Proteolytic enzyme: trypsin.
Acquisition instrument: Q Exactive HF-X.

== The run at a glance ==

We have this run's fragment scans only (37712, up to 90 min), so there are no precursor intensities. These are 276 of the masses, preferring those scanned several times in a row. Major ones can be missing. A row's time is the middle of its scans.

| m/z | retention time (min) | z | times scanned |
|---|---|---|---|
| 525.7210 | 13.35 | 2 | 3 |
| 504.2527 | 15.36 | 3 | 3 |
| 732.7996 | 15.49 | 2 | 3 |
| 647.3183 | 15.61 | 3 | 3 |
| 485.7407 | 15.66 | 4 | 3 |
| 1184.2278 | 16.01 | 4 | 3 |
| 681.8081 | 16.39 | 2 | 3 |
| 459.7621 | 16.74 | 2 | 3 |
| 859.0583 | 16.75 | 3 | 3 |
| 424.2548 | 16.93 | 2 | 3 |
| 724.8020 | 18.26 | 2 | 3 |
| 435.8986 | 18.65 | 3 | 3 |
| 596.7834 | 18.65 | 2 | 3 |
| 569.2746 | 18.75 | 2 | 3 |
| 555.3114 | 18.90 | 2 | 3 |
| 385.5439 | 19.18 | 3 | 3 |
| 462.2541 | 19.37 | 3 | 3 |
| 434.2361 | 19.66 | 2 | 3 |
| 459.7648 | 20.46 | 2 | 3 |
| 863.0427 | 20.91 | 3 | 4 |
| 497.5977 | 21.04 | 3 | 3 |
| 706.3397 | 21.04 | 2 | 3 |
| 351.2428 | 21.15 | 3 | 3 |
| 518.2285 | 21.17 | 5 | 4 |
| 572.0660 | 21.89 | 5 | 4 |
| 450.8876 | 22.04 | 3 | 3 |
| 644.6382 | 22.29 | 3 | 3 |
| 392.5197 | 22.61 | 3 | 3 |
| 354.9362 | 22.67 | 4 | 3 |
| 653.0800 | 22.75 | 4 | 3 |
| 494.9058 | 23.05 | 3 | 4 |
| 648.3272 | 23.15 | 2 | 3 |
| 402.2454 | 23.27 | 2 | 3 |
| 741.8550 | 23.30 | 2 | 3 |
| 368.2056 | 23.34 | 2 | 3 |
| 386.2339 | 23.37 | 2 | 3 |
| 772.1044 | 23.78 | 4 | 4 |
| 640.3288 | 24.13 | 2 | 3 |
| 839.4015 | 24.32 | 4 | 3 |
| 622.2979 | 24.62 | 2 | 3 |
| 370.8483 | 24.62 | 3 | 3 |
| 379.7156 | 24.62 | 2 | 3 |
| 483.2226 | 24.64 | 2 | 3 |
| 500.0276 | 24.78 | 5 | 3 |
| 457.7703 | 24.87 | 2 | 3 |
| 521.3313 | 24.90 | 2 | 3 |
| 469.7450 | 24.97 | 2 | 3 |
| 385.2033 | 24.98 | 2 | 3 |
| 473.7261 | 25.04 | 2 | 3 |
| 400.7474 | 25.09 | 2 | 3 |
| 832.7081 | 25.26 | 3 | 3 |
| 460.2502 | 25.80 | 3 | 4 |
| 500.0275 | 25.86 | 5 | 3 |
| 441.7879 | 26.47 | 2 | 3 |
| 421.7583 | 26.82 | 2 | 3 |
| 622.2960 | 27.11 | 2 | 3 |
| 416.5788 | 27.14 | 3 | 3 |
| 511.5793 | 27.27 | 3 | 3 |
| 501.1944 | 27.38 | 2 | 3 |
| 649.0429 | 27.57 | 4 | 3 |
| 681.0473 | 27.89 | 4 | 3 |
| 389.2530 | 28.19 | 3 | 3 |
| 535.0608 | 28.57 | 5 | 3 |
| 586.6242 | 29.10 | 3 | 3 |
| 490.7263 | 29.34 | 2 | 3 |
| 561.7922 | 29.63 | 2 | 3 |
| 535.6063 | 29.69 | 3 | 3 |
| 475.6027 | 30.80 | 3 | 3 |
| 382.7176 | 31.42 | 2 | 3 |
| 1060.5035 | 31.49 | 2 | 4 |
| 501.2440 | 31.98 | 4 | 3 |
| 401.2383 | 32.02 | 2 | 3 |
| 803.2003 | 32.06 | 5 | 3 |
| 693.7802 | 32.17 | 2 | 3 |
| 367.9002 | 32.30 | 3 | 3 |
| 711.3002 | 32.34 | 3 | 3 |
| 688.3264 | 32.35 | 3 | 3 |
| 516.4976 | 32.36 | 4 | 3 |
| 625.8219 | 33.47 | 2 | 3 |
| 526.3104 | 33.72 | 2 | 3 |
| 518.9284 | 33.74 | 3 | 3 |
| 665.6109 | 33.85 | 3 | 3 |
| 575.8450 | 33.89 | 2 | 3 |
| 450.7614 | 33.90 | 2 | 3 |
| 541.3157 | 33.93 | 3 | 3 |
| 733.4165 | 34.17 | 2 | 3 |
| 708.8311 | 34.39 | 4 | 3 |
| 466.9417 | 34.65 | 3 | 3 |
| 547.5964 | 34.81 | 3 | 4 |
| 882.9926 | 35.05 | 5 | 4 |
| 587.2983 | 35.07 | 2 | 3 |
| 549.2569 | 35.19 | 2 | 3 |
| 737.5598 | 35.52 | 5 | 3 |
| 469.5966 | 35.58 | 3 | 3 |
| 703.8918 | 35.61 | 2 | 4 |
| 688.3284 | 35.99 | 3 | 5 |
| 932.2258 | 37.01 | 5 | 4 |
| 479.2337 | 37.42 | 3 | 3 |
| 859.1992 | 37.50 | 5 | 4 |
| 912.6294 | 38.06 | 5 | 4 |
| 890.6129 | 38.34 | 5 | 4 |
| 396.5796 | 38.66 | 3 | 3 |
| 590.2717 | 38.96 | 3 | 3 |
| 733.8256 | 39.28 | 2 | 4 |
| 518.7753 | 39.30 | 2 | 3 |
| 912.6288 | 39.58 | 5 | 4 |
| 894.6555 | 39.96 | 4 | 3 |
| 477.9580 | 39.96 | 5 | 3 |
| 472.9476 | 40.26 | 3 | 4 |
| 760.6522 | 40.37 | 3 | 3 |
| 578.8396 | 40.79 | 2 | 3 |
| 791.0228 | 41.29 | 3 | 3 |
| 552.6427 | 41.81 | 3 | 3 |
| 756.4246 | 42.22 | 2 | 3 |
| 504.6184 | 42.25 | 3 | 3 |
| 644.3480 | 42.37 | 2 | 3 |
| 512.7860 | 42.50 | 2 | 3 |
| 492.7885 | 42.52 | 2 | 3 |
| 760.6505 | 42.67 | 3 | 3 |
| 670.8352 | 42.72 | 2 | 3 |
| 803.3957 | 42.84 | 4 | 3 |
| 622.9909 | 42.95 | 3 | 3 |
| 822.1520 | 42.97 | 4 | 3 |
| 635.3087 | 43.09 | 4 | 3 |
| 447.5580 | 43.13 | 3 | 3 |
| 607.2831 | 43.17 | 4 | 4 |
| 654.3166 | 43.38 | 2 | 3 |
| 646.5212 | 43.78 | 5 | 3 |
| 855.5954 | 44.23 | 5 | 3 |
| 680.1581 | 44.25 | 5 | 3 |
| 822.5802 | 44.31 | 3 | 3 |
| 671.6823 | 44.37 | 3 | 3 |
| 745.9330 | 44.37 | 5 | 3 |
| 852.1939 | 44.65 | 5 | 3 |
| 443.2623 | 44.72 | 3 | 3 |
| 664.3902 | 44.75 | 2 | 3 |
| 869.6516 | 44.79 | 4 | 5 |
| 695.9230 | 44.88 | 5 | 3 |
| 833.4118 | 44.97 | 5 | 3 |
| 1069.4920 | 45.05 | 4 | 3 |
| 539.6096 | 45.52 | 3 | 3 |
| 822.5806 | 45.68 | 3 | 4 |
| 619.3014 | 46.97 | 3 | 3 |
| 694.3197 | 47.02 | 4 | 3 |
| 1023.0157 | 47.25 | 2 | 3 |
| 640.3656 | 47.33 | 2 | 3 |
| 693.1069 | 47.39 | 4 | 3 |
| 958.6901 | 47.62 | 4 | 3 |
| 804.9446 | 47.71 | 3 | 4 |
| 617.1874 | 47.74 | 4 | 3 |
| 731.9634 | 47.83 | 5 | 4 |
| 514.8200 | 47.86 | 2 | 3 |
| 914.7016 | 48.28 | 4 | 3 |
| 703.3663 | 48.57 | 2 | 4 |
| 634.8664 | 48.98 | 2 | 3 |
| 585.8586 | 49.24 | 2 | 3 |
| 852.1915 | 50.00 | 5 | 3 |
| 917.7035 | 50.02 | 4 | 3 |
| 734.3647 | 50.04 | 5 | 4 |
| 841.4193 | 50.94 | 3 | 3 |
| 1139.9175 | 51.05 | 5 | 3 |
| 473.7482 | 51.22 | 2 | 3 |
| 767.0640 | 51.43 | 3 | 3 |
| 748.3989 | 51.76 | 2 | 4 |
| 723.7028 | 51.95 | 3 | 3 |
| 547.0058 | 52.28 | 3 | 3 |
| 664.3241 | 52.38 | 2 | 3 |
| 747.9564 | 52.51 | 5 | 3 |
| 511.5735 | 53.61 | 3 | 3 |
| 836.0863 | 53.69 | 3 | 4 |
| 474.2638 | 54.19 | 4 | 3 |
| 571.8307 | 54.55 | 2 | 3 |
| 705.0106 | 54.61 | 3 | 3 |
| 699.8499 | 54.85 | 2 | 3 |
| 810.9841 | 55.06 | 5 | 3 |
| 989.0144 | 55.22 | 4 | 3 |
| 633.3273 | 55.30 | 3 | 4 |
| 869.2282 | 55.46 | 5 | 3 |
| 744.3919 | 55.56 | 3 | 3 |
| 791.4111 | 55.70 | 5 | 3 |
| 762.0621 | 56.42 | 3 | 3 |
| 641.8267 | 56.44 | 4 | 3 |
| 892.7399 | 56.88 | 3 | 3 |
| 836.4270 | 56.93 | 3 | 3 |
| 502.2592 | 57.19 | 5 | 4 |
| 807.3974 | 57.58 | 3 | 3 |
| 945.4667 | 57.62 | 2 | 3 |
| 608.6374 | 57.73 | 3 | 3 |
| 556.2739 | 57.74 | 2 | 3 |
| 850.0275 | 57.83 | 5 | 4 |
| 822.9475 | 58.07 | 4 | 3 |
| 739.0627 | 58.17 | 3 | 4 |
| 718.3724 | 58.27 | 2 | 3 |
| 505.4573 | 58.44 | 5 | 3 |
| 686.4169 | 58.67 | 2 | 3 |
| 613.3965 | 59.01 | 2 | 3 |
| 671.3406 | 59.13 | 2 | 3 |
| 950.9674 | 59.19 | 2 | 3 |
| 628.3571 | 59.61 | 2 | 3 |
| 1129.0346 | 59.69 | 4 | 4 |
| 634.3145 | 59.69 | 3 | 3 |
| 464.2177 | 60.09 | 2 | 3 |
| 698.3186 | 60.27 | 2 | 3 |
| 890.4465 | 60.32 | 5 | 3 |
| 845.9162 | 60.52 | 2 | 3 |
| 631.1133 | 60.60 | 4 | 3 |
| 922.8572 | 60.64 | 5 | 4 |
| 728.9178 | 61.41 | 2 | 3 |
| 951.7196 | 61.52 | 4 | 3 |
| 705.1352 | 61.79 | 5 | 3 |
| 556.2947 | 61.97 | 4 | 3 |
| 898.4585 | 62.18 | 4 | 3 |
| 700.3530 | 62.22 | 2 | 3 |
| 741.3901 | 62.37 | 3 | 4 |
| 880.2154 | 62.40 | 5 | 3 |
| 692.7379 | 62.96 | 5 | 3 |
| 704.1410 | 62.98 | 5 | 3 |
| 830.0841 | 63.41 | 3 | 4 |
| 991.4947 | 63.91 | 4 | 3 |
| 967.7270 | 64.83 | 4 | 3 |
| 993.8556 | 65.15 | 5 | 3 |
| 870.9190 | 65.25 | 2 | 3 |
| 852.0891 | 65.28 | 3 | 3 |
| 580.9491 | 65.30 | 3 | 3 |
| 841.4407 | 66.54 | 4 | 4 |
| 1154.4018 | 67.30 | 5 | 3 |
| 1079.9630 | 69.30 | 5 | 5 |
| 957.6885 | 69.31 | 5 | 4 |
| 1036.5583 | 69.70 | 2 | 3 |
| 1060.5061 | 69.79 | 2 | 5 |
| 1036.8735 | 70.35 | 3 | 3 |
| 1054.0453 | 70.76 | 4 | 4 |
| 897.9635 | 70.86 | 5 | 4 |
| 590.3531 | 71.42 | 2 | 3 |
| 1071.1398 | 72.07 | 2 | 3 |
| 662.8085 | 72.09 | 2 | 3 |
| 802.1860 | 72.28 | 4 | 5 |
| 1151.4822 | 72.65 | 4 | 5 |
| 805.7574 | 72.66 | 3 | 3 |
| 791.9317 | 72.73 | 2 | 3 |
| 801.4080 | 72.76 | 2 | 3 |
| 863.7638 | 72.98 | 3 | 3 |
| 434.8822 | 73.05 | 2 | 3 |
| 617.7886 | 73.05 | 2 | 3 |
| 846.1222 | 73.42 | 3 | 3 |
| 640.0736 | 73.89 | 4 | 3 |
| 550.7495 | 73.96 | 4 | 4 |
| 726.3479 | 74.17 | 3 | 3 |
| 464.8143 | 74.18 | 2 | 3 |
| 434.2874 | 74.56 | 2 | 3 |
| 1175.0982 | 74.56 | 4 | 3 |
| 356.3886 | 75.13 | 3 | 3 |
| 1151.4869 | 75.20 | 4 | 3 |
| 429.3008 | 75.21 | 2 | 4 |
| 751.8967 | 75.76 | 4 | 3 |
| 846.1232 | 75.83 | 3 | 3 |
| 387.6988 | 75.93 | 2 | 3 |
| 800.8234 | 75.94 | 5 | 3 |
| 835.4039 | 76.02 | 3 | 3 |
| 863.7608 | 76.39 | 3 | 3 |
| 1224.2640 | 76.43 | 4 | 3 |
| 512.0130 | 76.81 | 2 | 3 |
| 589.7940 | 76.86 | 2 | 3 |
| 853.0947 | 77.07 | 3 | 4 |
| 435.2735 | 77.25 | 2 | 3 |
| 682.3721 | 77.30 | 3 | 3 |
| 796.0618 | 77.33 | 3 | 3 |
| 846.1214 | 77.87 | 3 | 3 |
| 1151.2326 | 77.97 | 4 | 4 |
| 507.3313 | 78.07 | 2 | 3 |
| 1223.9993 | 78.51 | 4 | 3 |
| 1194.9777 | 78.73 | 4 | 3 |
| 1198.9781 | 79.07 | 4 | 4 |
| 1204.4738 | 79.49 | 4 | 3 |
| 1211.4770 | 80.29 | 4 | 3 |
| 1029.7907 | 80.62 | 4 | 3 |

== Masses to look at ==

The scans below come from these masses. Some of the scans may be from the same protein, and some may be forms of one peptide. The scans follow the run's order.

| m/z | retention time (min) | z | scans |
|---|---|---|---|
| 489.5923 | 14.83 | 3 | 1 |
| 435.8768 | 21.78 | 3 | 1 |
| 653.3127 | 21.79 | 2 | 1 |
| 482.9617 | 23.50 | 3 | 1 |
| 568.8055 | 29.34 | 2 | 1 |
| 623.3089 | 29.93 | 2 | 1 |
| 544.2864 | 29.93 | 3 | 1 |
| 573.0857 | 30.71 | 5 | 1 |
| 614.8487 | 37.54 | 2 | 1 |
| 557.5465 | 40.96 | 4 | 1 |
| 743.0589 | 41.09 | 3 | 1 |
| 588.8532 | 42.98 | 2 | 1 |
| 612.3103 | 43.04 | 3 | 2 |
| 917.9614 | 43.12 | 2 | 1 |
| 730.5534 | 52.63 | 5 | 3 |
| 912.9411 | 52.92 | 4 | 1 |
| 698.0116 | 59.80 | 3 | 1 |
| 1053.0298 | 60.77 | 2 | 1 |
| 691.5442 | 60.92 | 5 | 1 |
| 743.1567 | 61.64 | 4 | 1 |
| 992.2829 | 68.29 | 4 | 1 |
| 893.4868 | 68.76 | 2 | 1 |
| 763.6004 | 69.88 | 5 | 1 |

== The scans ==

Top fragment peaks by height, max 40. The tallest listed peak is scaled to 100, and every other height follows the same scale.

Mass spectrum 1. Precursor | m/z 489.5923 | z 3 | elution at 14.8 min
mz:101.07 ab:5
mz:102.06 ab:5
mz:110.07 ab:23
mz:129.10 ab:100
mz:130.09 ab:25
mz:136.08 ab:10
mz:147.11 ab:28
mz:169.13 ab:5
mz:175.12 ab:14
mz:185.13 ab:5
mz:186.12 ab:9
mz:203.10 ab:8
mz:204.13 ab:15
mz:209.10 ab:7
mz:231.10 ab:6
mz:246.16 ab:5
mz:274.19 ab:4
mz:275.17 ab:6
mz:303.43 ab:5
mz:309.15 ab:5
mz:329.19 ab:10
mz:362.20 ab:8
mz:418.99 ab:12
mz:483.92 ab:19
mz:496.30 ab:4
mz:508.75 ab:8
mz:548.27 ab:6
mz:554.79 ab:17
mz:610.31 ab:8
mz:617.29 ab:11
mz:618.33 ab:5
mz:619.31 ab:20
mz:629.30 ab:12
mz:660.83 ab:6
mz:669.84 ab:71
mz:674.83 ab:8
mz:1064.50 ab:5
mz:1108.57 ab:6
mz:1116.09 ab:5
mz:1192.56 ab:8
Candidate: KTEYQLRGESAGK (high, 99%)
Ion assignments: 101.07 is Imm-Q, 102.06 is Imm-E, 129.10 is y1-H2O, 130.09 is y1-NH3, 136.08 is Imm-Y, 147.11 is y1, 186.12 is y2-H2O, 203.10 is internal TE-CO, 204.13 is y2, 231.10 is internal TE, 275.17 is y3, 362.20 is y4, 483.92 is prec-NH3^3, 548.27 is y6, 554.79 is y10^2, 610.31 is y11-H2O^2, 619.31 is y11^2, 660.83 is b12^2, 669.84 is y12^2, 1108.57 is y10

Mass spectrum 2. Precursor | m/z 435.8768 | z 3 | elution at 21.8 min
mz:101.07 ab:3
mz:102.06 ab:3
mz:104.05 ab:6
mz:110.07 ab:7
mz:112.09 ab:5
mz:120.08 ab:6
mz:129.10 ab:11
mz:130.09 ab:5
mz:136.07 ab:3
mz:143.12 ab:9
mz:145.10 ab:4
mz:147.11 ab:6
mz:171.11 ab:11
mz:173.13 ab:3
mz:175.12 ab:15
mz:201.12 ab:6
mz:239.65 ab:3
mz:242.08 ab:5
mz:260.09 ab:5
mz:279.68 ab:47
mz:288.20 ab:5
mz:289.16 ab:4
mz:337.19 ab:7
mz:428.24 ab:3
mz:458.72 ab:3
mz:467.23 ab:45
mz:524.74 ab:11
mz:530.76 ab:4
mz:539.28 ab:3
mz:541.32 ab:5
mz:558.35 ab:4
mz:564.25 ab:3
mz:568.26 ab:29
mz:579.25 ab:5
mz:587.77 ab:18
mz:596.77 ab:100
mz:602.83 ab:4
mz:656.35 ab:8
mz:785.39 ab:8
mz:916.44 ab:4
Candidate: LGSDMEDLRNR (high, 99%)
Ion assignments: 102.06 is Imm-E, 104.05 is Imm-M, 112.09 is Imm-R-NH3, 143.12 is a2, 171.11 is b2, 175.12 is y1, 242.08 is internal GSD-H2O, 260.09 is internal GSD, 279.68 is y4^2, 289.16 is y2, 337.19 is y5^2, 428.24 is y3-NH3, 458.72 is y7-NH3^2, 467.23 is y7^2, 524.74 is y8^2, 541.32 is y4-NH3, 558.35 is y4, 568.26 is y9^2, 587.77 is y10-H2O^2, 596.77 is y10^2, 656.35 is y5-NH3, 785.39 is y6-NH3, 916.44 is y7-NH3

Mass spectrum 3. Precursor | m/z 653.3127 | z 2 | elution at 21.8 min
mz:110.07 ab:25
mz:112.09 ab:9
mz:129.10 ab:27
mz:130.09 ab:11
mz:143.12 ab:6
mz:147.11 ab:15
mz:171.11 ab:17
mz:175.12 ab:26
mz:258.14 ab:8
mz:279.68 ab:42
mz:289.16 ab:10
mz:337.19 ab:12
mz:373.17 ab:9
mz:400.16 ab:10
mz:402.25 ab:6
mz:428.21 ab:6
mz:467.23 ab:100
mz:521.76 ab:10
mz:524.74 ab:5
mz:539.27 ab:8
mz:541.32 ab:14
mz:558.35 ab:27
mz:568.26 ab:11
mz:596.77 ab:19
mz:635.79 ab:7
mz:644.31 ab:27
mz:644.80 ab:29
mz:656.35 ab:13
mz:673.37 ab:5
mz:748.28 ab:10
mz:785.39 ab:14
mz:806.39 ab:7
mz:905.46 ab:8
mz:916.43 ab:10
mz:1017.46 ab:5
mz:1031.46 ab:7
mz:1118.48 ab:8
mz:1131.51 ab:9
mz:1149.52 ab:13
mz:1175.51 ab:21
Same neutral mass as scan 2, at another charge and at about the same time. Recurring here: scan 2's y1, y2, y4, y5^2, y7^2, y8^2, y9^2 and y10^2.
Candidate: LGSDMEDLRNR (high, 99%)
Ion assignments: 112.09 is Imm-R-NH3, 143.12 is a2, 171.11 is b2, 175.12 is y1, 258.14 is b3, 289.16 is y2, 337.19 is y5^2, 373.17 is b4, 467.23 is y7^2, 524.74 is y8^2, 541.32 is y4-NH3, 558.35 is y4, 568.26 is y9^2, 596.77 is y10^2, 644.31 is prec-H2O^2, 644.80 is prec-NH3^2, 656.35 is y5-NH3, 673.37 is y5, 748.28 is b7, 785.39 is y6-NH3, 916.43 is y7-NH3, 1017.46 is b9, 1031.46 is y8-NH3, 1118.48 is y9-NH3, 1131.51 is b10, 1175.51 is y10-NH3

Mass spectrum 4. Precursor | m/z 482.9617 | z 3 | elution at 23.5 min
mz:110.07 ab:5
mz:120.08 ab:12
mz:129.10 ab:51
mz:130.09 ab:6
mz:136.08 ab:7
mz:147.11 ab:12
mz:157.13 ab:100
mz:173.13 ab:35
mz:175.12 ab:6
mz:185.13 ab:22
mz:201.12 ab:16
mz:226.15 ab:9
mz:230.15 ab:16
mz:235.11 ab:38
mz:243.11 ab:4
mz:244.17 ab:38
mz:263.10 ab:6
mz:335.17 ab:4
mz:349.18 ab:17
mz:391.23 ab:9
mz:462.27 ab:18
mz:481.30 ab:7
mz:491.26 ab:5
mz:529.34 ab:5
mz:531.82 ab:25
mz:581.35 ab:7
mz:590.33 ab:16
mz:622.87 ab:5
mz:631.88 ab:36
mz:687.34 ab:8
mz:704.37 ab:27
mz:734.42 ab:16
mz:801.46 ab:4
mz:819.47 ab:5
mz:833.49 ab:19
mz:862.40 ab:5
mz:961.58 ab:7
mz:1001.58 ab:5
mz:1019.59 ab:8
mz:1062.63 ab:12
Candidate: AITVTKVSQKFPK (high, 99%)
Ion assignments: 120.08 is Imm-F, 129.10 is y1-H2O, 130.09 is y1-NH3, 147.11 is y1, 157.13 is a2, 173.13 is internal TV-CO, 185.13 is b2, 201.12 is internal TV, 226.15 is y2-H2O, 230.15 is internal TK, 244.17 is y2, 391.23 is y3, 481.30 is y8^2, 491.26 is internal SQKF, 531.82 is y9^2, 581.35 is y10^2, 622.87 is y11-H2O^2, 631.88 is y11^2, 734.42 is y6, 833.49 is y7, 961.58 is y8, 1062.63 is y9
Another precursor seems to contribute: DFNQLSSR, 2+, precursor 483.74. Ions: 175.12 is y1, 263.10 is b2, 349.18 is y3, 462.27 is y4, 590.33 is y5, 704.37 is y6

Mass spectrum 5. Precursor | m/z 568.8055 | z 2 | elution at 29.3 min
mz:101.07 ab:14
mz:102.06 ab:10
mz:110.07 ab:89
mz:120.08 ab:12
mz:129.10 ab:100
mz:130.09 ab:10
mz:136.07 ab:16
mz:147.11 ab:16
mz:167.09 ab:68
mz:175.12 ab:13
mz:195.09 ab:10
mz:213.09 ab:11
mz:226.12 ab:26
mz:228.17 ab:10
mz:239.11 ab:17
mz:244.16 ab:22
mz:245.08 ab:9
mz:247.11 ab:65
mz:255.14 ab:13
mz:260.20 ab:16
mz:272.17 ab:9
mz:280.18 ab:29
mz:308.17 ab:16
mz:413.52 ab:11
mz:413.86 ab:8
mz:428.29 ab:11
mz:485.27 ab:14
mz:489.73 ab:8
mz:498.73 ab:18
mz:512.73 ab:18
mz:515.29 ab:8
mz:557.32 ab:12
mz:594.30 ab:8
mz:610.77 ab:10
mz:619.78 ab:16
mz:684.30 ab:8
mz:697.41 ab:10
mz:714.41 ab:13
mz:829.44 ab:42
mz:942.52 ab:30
Candidate: H(cam)IDELSLPR (medium, 80%); alternatively (cam)-HIDELSLPR (very low, 10%)
The peaks do not settle the modification site.
Ion assignments for the first candidate: 102.06 is Imm-E, 110.07 is Imm-H, 167.09 is a1, 175.12 is y1, 255.14 is y2-NH3, 272.17 is y2, 280.18 is a2, 308.17 is b2, 714.41 is y6, 829.44 is y7, 942.52 is y8

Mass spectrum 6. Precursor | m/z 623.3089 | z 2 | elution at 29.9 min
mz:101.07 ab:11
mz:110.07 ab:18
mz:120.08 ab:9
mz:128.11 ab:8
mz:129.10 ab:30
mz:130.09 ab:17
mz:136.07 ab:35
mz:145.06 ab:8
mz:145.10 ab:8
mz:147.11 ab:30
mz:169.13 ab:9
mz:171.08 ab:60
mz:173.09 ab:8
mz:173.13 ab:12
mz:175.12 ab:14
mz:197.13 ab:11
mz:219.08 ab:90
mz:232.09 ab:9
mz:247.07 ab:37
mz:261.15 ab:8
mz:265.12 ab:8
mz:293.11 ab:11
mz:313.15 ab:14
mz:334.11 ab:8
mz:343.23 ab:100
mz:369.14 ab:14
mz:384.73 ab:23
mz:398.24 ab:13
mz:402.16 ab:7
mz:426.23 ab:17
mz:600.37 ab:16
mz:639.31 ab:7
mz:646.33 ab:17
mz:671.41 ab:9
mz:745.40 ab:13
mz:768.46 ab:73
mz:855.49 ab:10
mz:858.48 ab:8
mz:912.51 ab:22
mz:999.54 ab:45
Candidate: DMSGSPASGIPVK (high, 99%)
Ion assignments: 129.10 is y1-H2O, 130.09 is y1-NH3, 145.06 is internal SG, 147.11 is y1, 169.13 is internal PV-CO, 197.13 is internal PV, 219.08 is a2, 232.09 is internal SGS, 247.07 is b2, 313.15 is internal GSPA, 334.11 is b3, 343.23 is y3, 384.73 is y8^2, 426.23 is internal PASGI, 600.37 is y6, 671.41 is y7, 768.46 is y8, 855.49 is y9, 912.51 is y10, 999.54 is y11

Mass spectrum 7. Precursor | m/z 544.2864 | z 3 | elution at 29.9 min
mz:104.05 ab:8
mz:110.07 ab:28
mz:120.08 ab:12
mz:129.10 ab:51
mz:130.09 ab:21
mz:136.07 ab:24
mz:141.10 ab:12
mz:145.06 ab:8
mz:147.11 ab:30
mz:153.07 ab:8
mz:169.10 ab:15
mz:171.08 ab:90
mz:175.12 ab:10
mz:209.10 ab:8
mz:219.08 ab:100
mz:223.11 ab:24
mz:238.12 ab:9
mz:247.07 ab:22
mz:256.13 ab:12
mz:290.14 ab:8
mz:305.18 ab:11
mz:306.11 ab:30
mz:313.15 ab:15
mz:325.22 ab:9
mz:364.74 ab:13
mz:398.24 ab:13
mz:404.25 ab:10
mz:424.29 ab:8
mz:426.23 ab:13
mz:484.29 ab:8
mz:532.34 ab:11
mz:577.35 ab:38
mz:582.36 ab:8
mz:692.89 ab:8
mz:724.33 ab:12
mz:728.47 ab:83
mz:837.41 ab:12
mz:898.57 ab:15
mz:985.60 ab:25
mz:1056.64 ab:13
Compared with scan 6, the neutral mass is about 385.23 Da heavier. Recurring here: scan 6's b2 and y1. Shifted by that mass, divided by the ion's charge: that scan's y3 to 728.47 (y7 here), y6 to 985.60 (y10 here), y7 to 1056.64 (y11 here), y8^2 to 577.35 (y12^2 here).
Candidate: DMSGSPASGIPVKVSAK (high, 99%)
Ion assignments: 104.05 is Imm-M, 129.10 is y1-H2O, 130.09 is y1-NH3, 141.10 is internal PA-CO, 145.06 is internal SG, 147.11 is y1, 169.10 is internal PA, 219.08 is a2, 238.12 is internal SPA-H2O, 247.07 is b2, 256.13 is internal SPA, 305.18 is y3, 306.11 is a3, 313.15 is internal GSPA, 325.22 is internal PVK, 364.74 is y7^2, 404.25 is y4, 424.29 is internal PVKV, 426.23 is internal PASGI, 532.34 is y5, 577.35 is y12^2, 582.36 is internal PVKVSA, 692.89 is y15^2, 728.47 is y7, 898.57 is y9, 985.60 is y10, 1056.64 is y11

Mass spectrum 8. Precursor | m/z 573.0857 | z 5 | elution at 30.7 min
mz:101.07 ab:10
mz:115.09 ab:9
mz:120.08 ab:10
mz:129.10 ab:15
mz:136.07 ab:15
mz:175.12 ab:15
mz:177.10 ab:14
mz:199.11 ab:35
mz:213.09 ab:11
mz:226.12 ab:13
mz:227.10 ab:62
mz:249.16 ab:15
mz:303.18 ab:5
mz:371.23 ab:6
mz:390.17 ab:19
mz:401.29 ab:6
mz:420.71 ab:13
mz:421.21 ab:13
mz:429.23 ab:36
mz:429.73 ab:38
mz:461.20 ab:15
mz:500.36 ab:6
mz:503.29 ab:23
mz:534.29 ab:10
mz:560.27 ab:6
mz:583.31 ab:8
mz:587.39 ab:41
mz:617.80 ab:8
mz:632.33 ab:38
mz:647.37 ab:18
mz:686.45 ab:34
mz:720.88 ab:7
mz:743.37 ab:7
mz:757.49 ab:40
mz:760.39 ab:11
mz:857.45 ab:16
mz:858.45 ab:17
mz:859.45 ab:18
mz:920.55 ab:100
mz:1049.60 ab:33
Candidate: GFQLGALDTHRRDPDPNSAEC(cam)LHVR (low, 60%)
Ion assignments: 101.07 is Imm-Q, 120.08 is Imm-F, 175.12 is y1, 177.10 is a2
Another precursor seems to contribute: LYKELPDPQESIQR, 3+, precursor 572.64. Ions: 303.18 is y2, 503.29 is y4, 534.29 is b4, 632.33 is y5, 647.37 is b5, 760.39 is y6, 857.45 is y7, 859.45 is b7

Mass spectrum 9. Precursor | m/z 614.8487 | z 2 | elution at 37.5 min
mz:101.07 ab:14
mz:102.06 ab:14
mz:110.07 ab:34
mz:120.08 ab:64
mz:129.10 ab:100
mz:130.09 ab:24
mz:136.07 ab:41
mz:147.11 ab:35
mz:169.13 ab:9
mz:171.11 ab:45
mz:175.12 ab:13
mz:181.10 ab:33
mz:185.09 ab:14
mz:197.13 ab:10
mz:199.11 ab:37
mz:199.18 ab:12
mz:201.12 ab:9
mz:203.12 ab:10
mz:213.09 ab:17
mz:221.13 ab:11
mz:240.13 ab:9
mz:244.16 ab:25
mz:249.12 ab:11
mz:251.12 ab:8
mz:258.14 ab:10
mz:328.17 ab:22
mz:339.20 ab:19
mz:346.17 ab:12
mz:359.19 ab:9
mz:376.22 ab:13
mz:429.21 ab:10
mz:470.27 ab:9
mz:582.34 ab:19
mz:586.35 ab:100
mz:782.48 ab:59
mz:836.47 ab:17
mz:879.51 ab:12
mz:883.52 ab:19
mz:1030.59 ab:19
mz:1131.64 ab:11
Candidate: PTFTPVPIQTK (high, 99%)
Ion assignments: 101.07 is Imm-Q, 120.08 is Imm-F, 129.10 is y1-H2O, 130.09 is y1-NH3, 147.11 is y1, 169.13 is internal PV-CO, 171.11 is a2, 181.10 is b2-H2O, 197.13 is internal PV, 199.11 is b2, 221.13 is internal TF-CO, 249.12 is internal TF, 328.17 is b3-H2O, 339.20 is internal PIQ, 346.17 is b3, 359.19 is y3-NH3, 376.22 is y3, 429.21 is b4-H2O, 586.35 is y5, 782.48 is y7, 883.52 is y8, 1030.59 is y9, 1131.64 is y10

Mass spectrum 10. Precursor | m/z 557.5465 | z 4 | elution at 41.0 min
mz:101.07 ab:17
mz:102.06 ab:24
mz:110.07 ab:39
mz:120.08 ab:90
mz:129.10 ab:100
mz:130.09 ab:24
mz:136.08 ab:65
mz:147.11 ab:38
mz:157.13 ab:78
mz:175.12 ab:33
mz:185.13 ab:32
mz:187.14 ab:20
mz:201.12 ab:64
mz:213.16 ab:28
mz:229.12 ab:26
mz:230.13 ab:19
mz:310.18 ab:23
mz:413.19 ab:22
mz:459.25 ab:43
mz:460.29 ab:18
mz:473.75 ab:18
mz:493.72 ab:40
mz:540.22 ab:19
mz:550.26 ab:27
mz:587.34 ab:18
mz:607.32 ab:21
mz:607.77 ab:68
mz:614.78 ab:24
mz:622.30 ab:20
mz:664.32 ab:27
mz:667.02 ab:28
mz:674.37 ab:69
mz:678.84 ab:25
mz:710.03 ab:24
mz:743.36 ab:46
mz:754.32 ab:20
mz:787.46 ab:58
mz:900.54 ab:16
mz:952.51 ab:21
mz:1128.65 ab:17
Candidate: VESDREHFVDLLLSKHFR (high, 99%)
Ion assignments: 102.06 is Imm-E, 110.07 is Imm-H, 120.08 is Imm-F, 175.12 is y1, 201.12 is a2, 229.12 is b2, 230.13 is y3^2, 459.25 is y3, 550.26 is b9^2, 587.34 is y4, 607.77 is b10^2, 664.32 is b11^2, 667.02 is y16^3, 674.37 is y5, 710.03 is y17^3, 787.46 is y6, 900.54 is y7, 1128.65 is y9

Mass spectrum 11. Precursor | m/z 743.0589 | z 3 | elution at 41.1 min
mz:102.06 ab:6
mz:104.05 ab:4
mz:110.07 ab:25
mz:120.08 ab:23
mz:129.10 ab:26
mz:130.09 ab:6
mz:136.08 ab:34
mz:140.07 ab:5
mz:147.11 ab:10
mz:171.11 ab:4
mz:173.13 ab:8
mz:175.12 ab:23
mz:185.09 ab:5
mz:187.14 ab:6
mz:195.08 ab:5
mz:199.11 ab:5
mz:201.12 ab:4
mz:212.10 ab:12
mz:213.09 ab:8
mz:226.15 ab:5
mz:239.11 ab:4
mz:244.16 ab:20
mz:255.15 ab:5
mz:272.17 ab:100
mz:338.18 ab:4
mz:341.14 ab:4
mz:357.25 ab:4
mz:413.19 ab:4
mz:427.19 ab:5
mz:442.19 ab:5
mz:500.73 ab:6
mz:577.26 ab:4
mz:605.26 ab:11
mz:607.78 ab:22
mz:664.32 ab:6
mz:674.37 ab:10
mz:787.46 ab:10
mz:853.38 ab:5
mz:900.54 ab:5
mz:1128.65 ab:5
Same neutral mass as scan 10, at another charge and at about the same time. Shared peaks include scan 10's b10^2, b11^2, y1, y5, y6, y7 and y9.
Candidate: VESDREHFVDLLLSKHFR (fairly high, 90%)
Ion assignments: 102.06 is Imm-E, 110.07 is Imm-H, 120.08 is Imm-F, 175.12 is y1, 201.12 is a2, 427.19 is b7^2, 500.73 is b8^2, 607.78 is b10^2, 664.32 is b11^2, 674.37 is y5, 787.46 is y6, 853.38 is b7, 900.54 is y7, 1128.65 is y9

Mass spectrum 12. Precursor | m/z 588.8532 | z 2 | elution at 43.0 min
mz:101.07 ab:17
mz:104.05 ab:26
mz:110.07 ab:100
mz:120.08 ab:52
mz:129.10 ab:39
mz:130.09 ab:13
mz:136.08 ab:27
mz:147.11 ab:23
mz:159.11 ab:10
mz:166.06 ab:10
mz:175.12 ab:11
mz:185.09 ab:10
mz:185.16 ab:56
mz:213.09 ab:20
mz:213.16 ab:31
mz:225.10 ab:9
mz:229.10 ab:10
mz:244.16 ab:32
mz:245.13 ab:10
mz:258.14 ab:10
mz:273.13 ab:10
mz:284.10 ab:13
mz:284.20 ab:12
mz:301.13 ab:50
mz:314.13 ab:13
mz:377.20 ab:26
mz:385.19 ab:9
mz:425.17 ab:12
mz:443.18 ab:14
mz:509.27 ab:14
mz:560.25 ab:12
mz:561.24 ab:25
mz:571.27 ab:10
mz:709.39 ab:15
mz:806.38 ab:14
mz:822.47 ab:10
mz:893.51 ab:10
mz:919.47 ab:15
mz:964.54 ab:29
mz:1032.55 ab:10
Candidate: IVAALSIAQYK (high, 99%)
Ion assignments: 101.07 is Imm-Q, 129.10 is y1-H2O, 130.09 is y1-NH3, 136.08 is Imm-Y, 147.11 is y1, 185.16 is a2, 213.16 is b2, 284.20 is b3, 509.27 is y4, 709.39 is y6, 822.47 is y7, 893.51 is y8, 964.54 is y9

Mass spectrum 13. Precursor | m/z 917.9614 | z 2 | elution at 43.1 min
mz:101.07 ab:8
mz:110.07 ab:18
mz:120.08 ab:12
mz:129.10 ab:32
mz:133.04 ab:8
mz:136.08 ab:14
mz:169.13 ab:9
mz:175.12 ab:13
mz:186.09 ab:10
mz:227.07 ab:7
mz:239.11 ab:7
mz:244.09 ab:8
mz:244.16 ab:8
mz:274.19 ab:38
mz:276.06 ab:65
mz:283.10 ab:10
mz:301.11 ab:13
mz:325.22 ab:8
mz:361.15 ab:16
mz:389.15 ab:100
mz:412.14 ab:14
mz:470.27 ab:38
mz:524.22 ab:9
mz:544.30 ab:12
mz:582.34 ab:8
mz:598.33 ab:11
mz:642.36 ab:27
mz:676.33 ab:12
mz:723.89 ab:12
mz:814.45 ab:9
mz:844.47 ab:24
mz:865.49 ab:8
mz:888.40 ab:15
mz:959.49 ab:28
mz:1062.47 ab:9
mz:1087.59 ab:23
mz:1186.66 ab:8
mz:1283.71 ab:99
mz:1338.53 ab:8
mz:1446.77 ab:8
Candidate: C(cam)DLYPVKDFVQPPTR (high, 99%)
Ion assignments: 101.07 is Imm-Q, 120.08 is Imm-F, 133.04 is a1, 136.08 is Imm-Y, 175.12 is y1, 276.06 is b2, 325.22 is internal PVK, 361.15 is a3, 389.15 is b3, 470.27 is y4, 544.30 is y9^2, 598.33 is y5, 642.36 is y11^2, 723.89 is y12^2, 844.47 is y7, 959.49 is y8, 1087.59 is y9, 1186.66 is y10, 1283.71 is y11, 1446.77 is y12

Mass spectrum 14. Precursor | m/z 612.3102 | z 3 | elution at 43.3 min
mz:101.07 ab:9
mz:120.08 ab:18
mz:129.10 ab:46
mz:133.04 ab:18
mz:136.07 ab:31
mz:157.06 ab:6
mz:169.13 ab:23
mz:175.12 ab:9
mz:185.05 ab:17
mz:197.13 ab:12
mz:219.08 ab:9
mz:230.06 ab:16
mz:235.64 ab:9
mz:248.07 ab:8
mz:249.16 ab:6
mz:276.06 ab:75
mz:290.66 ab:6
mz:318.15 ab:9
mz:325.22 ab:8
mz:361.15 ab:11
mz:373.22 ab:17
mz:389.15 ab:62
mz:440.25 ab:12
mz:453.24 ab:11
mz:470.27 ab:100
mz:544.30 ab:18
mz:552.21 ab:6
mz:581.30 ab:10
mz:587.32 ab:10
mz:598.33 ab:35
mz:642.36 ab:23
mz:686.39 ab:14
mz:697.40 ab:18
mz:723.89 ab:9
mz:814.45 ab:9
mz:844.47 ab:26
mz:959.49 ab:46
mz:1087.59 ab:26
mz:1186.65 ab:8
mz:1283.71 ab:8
Same neutral mass as scan 13, at another charge and at about the same time. Recurring here: scan 13's y7, y8, y9, y9^2, y10, y11, y11^2 and y12^2.
Candidate: C(cam)DLYPVKDFVQPPTR (high, 99%)
Ion assignments: 101.07 is Imm-Q, 120.08 is Imm-F, 133.04 is a1, 136.07 is Imm-Y, 169.13 is internal PV-CO, 175.12 is y1, 197.13 is internal PV, 235.64 is y4^2, 248.07 is a2, 276.06 is b2, 290.66 is y5-H2O^2, 325.22 is internal PVK, 361.15 is a3, 373.22 is y3, 389.15 is b3, 440.25 is internal PVKD, 453.24 is y4-NH3, 470.27 is y4, 544.30 is y9^2, 552.21 is b4, 581.30 is y5-NH3, 587.32 is internal PVKDF, 598.33 is y5, 642.36 is y11^2, 686.39 is internal PVKDFV, 697.40 is y6, 723.89 is y12^2, 844.47 is y7, 959.49 is y8, 1087.59 is y9, 1186.65 is y10, 1283.71 is y11

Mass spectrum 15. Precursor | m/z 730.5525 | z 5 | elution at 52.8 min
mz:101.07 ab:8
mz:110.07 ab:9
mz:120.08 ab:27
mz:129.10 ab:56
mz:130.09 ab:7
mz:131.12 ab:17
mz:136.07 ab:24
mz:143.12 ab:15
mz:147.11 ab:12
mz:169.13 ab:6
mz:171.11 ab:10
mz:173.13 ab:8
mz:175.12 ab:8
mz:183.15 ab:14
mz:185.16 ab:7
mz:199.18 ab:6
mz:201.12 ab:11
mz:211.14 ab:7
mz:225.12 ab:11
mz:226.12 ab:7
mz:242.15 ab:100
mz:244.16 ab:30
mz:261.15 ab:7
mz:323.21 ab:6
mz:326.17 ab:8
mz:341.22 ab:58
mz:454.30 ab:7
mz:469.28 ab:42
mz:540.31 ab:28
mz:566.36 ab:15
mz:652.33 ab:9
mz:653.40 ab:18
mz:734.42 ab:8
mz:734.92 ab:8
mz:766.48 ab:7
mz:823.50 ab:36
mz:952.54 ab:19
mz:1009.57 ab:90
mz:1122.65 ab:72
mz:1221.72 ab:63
Candidate: AVDPTC(cam)KPSPC(cam)DC(cam)C(cam)PPPELPGGPSVFIFPPKPK (low, 55%)
Ion assignments: 120.08 is Imm-F, 129.10 is y1-H2O, 130.09 is y1-NH3, 143.12 is a2, 147.11 is y1, 171.11 is b2, 244.16 is y2, 566.36 is y5, 734.42 is y14^2, 734.92 is y14^2 M+1, 952.54 is y18^2

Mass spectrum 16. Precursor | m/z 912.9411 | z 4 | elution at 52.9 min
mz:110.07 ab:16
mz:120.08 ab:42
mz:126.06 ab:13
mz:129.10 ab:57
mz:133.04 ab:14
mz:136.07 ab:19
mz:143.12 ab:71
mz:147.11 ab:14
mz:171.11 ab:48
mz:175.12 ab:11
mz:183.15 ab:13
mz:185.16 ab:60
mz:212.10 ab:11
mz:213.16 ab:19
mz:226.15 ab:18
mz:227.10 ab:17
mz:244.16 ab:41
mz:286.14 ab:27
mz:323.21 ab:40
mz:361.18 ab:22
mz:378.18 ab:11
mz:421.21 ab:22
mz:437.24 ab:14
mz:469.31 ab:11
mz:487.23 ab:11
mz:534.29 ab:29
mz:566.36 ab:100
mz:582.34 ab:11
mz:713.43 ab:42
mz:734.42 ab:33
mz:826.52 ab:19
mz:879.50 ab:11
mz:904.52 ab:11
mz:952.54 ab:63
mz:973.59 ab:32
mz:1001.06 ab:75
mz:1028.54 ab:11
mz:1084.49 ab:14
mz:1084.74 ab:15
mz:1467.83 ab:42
Candidate: AVDPTC(cam)KPSPC(cam)DC(cam)C(cam)PPPELPGGPSVFIFPPKPK (fairly high, 90%)
Ion assignments: 120.08 is Imm-F, 129.10 is y1-H2O, 133.04 is Imm-C(cam), 143.12 is a2, 147.11 is y1, 171.11 is b2, 212.10 is internal PGG, 226.15 is y2-H2O, 227.10 is internal PE, 244.16 is y2, 286.14 is b3, 323.21 is internal PPK, 378.18 is b7-NH3^2, 421.21 is internal PPPE, 437.24 is internal PPEL, 469.31 is y4, 487.23 is internal PTC(cam)K, 534.29 is internal PPPEL, 566.36 is y5, 713.43 is y6, 734.42 is y14^2, 826.52 is y7, 952.54 is y18^2, 973.59 is y8, 1001.06 is y19^2, 1467.83 is y14

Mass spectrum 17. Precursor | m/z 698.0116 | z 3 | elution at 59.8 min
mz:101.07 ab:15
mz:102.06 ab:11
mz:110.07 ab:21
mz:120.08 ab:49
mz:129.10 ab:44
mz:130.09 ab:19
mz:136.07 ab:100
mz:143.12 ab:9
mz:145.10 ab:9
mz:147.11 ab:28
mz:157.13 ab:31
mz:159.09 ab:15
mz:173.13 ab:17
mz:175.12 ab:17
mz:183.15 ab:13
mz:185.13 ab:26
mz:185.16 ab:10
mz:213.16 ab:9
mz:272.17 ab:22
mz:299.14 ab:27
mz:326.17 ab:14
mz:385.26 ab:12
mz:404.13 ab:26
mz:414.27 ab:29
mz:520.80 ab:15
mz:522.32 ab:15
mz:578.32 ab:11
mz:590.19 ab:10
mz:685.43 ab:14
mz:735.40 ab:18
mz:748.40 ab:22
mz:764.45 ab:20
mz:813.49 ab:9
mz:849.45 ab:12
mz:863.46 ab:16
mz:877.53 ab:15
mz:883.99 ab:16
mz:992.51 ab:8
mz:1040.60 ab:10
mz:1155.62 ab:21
Candidate: ALEWLGGIDSGGSTGYNPGLK (fairly high, 90%)
Ion assignments: 102.06 is Imm-E, 129.10 is y1-H2O, 130.09 is y1-NH3, 136.07 is Imm-Y, 147.11 is y1, 157.13 is a2, 159.09 is Imm-W, 185.13 is b2, 414.27 is y4, 748.40 is y7, 849.45 is y8

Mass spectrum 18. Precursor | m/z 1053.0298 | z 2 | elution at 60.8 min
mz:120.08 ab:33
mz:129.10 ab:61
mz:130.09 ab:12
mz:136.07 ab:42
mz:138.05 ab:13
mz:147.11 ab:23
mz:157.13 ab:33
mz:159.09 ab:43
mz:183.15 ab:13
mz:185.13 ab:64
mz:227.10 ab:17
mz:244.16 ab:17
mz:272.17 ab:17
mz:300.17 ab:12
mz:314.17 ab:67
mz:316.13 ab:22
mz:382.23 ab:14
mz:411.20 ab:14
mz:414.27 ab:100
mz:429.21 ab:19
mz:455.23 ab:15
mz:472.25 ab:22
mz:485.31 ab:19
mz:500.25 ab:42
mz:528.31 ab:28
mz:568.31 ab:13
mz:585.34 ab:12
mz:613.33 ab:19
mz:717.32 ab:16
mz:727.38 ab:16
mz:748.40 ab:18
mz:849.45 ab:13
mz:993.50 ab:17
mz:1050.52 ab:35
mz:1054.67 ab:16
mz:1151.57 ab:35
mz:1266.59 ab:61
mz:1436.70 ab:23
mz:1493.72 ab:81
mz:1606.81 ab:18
Candidate: ALEWLGSVDSGGNAGYNPGLK (fairly high, 90%)
Ion assignments: 129.10 is y1-H2O, 130.09 is y1-NH3, 136.07 is Imm-Y, 147.11 is y1, 157.13 is a2, 159.09 is Imm-W, 185.13 is b2, 272.17 is internal WL-CO, 300.17 is internal WL, 314.17 is b3, 316.13 is internal EW, 411.20 is internal LEW-H2O, 414.27 is y4, 429.21 is internal LEW, 472.25 is a4, 500.25 is b4, 528.31 is y5, 585.34 is a5, 613.33 is b5, 748.40 is y7

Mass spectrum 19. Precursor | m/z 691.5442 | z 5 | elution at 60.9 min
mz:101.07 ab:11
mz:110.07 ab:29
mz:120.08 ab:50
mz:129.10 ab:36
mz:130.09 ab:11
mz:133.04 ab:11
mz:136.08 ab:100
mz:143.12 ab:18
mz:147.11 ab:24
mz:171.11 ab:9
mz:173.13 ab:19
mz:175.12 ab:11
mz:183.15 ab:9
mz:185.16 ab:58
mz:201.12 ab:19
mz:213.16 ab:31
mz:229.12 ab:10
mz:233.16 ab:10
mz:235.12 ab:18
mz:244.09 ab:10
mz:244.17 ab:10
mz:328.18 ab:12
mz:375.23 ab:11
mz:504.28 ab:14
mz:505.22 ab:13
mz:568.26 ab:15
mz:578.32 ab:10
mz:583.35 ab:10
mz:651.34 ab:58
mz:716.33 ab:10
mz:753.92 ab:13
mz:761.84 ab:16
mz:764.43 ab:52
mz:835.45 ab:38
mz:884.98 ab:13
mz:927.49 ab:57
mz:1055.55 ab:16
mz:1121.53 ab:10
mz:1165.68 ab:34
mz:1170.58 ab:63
Candidate: HPPEDGKPNYLNC(cam)YVYGFHPPQIEIDLLK (fairly high, 90%)
Ion assignments: 101.07 is Imm-Q, 110.07 is Imm-H, 120.08 is Imm-F, 129.10 is y1-H2O, 130.09 is y1-NH3, 133.04 is Imm-C(cam), 136.08 is Imm-Y, 147.11 is y1, 235.12 is b2, 505.22 is internal YGFH, 568.26 is b10^2, 583.35 is y10^2, 753.92 is y13^2, 761.84 is b13^2, 835.45 is y14^2, 884.98 is y15^2, 1165.68 is y10
Another precursor seems to contribute: VLDQYIFELSR, 2+, precursor 691.87. Ions: 175.12 is y1, 213.16 is b2, 328.18 is b3, 375.23 is y3, 504.28 is y4, 651.34 is y5, 764.43 is y6, 927.49 is y7, 1055.55 is y8, 1170.58 is y9

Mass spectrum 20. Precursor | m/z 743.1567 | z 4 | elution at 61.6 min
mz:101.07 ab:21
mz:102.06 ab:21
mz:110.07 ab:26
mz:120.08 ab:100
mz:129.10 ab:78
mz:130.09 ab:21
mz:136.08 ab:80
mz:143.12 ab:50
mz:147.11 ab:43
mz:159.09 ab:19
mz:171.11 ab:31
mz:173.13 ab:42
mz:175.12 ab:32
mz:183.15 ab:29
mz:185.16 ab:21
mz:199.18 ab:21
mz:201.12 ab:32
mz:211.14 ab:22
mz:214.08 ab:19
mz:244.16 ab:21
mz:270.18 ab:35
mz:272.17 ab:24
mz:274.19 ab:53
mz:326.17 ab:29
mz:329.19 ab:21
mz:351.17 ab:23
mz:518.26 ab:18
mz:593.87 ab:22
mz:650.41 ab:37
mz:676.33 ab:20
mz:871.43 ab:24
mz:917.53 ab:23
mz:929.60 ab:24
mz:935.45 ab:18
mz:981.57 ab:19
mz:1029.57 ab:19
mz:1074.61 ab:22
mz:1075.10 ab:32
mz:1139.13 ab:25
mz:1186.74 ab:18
Candidate: SSGFLSIEWQNPRPLKVGETLNLNLR with an M+1 precursor (low, 60%)
Ion assignments: 101.07 is Imm-Q, 102.06 is Imm-E, 120.08 is Imm-F, 159.09 is Imm-W, 175.12 is y1, 214.08 is b3-H2O, 917.53 is y16^2, 981.57 is y17^2, 1029.57 is y9, 1074.61 is y18^2, 1075.10 is y18^2 M+1, 1139.13 is y19^2

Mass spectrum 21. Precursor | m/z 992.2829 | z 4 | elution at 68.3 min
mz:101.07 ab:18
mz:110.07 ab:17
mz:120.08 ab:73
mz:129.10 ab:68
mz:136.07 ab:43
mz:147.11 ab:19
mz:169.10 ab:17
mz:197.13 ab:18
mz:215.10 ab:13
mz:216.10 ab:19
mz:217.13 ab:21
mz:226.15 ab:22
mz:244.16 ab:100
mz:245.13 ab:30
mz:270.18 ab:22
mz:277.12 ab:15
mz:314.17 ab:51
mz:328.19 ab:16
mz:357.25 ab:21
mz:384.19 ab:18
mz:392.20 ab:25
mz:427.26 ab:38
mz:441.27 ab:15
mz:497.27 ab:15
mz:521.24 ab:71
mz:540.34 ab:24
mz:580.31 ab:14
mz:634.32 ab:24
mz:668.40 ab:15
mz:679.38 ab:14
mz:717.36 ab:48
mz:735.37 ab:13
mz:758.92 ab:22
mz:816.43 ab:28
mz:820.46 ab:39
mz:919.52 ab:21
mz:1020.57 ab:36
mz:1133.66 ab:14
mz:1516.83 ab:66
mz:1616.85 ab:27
Candidate: VDVLIQYSKPEASSVPFFEITVPASQLTVSQFTLPK (fairly high, 90%)
Ion assignments: 101.07 is Imm-Q, 120.08 is Imm-F, 129.10 is y1-H2O, 136.07 is Imm-Y, 147.11 is y1, 169.10 is internal PA, 197.13 is internal VP, 215.10 is b2, 216.10 is internal SQ, 217.13 is internal PF-CO, 226.15 is y2-H2O, 244.16 is y2, 245.13 is internal PF, 277.12 is internal FE, 314.17 is b3, 328.19 is internal DVL, 357.25 is y3, 384.19 is internal PASQ, 392.20 is internal PFF, 427.26 is b4, 441.27 is y4-NH3, 497.27 is internal PASQL, 521.24 is internal PFFE, 540.34 is b5, 634.32 is internal PFFEI, 668.40 is b6, 735.37 is internal PFFEIT, 758.92 is y14^2, 820.46 is y7, 919.52 is y8, 1020.57 is y9, 1133.66 is y10, 1516.83 is y14, 1616.85 is b15

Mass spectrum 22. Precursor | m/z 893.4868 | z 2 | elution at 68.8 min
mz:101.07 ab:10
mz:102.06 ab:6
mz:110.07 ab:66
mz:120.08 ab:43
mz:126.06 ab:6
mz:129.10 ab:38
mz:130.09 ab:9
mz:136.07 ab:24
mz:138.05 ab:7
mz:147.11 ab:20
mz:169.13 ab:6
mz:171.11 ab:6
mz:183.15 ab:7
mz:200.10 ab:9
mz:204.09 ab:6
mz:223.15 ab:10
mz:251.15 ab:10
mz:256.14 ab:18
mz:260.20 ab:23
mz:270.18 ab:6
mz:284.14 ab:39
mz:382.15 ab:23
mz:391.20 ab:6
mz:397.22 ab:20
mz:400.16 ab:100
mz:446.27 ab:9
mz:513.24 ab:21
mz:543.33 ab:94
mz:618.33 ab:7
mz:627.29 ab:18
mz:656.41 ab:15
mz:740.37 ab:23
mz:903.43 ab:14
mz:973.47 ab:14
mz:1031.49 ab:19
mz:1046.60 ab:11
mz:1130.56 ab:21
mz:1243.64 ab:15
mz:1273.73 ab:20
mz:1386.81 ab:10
Candidate: DFHINLYQVLPWLK (high, 99%)
Ion assignments: 101.07 is Imm-Q, 110.07 is Imm-H, 120.08 is Imm-F, 129.10 is y1-H2O, 130.09 is y1-NH3, 136.07 is Imm-Y, 147.11 is y1, 223.15 is internal HI-CO, 251.15 is internal HI, 256.14 is internal PW-CO, 260.20 is y2, 284.14 is internal PW, 382.15 is b3-H2O, 391.20 is internal NLY, 397.22 is internal LPW, 400.16 is b3, 446.27 is y3, 513.24 is b4, 543.33 is y4, 627.29 is b5, 656.41 is y5, 740.37 is b6, 903.43 is b7, 1031.49 is b8, 1046.60 is y8, 1130.56 is b9, 1243.64 is b10, 1273.73 is y10, 1386.81 is y11

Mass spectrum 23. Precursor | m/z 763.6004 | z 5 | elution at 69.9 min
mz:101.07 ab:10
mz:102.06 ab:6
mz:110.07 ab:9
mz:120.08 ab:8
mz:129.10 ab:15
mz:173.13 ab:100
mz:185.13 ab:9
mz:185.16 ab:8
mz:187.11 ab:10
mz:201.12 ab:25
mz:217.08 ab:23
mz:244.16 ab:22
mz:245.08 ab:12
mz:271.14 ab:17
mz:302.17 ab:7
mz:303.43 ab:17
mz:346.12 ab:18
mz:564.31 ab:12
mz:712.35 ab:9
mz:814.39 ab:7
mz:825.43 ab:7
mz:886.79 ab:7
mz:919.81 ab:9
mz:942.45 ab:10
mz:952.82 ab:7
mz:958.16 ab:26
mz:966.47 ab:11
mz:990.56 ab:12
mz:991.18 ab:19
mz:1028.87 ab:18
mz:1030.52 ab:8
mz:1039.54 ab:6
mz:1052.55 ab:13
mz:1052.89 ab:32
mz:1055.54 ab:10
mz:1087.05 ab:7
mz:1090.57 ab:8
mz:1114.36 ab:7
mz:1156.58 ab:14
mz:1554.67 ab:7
Candidate: SLTDELALVDVLEDKLKGEMMDLQHGSLFLQTPK (fairly high, 90%)
Ion assignments: 101.07 is Imm-Q, 102.06 is Imm-E, 110.07 is Imm-H, 120.08 is Imm-F, 129.10 is y1-H2O, 173.13 is a2, 185.13 is internal LA, 201.12 is b2, 217.08 is internal TD, 244.16 is y2, 245.08 is internal DE, 302.17 is b3, 346.12 is internal TDE, 564.31 is y10^2, 712.35 is b7-H2O, 825.43 is b8-H2O, 886.79 is y23^3, 919.81 is y24^3, 958.16 is y25^3, 966.47 is y17^2, 990.56 is y9, 991.18 is y26^3, 1028.87 is y27^3, 1030.52 is y18^2, 1052.55 is y28^3, 1052.89 is y28^3 M+1, 1087.05 is y19^2
Another precursor seems to contribute: AAQVTIQSSGTFSTK, 2+, precursor 763.40. Ions: 271.14 is b3, 814.39 is y8, 942.45 is y9, 1055.54 is y10, 1156.58 is y11

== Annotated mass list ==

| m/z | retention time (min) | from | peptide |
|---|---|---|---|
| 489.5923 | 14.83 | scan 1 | KTEYQLRGESAGK |
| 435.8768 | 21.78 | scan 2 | LGSDMEDLRNR |
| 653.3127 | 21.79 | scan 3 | LGSDMEDLRNR |
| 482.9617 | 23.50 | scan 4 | AITVTKVSQKFPK |
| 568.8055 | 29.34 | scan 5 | H(cam)IDELSLPR (site uncertain) |
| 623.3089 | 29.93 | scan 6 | DMSGSPASGIPVK |
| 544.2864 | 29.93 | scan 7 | DMSGSPASGIPVKVSAK |
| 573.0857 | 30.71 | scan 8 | GFQLGALDTHRRDPDPNSAEC(cam)LHVR (uncertain) |
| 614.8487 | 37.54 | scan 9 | PTFTPVPIQTK |
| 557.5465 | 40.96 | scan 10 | VESDREHFVDLLLSKHFR |
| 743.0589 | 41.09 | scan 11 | VESDREHFVDLLLSKHFR |
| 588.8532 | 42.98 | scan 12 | IVAALSIAQYK |
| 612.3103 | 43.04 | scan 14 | C(cam)DLYPVKDFVQPPTR |
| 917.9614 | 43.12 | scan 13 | C(cam)DLYPVKDFVQPPTR |
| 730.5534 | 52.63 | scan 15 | AVDPTC(cam)KPSPC(cam)DC(cam)C(cam)PPPELPGGPSVFIFPPKPK (uncertain) |
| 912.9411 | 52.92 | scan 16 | AVDPTC(cam)KPSPC(cam)DC(cam)C(cam)PPPELPGGPSVFIFPPKPK |
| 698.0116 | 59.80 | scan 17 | ALEWLGGIDSGGSTGYNPGLK |
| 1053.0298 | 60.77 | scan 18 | ALEWLGSVDSGGNAGYNPGLK |
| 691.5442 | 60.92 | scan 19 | HPPEDGKPNYLNC(cam)YVYGFHPPQIEIDLLK |
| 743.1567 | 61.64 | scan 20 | SSGFLSIEWQNPRPLKVGETLNLNLR with an M+1 precursor (uncertain) |
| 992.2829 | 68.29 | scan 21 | VDVLIQYSKPEASSVPFFEITVPASQLTVSQFTLPK |
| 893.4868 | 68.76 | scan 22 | DFHINLYQVLPWLK |
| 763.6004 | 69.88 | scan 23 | SLTDELALVDVLEDKLKGEMMDLQHGSLFLQTPK |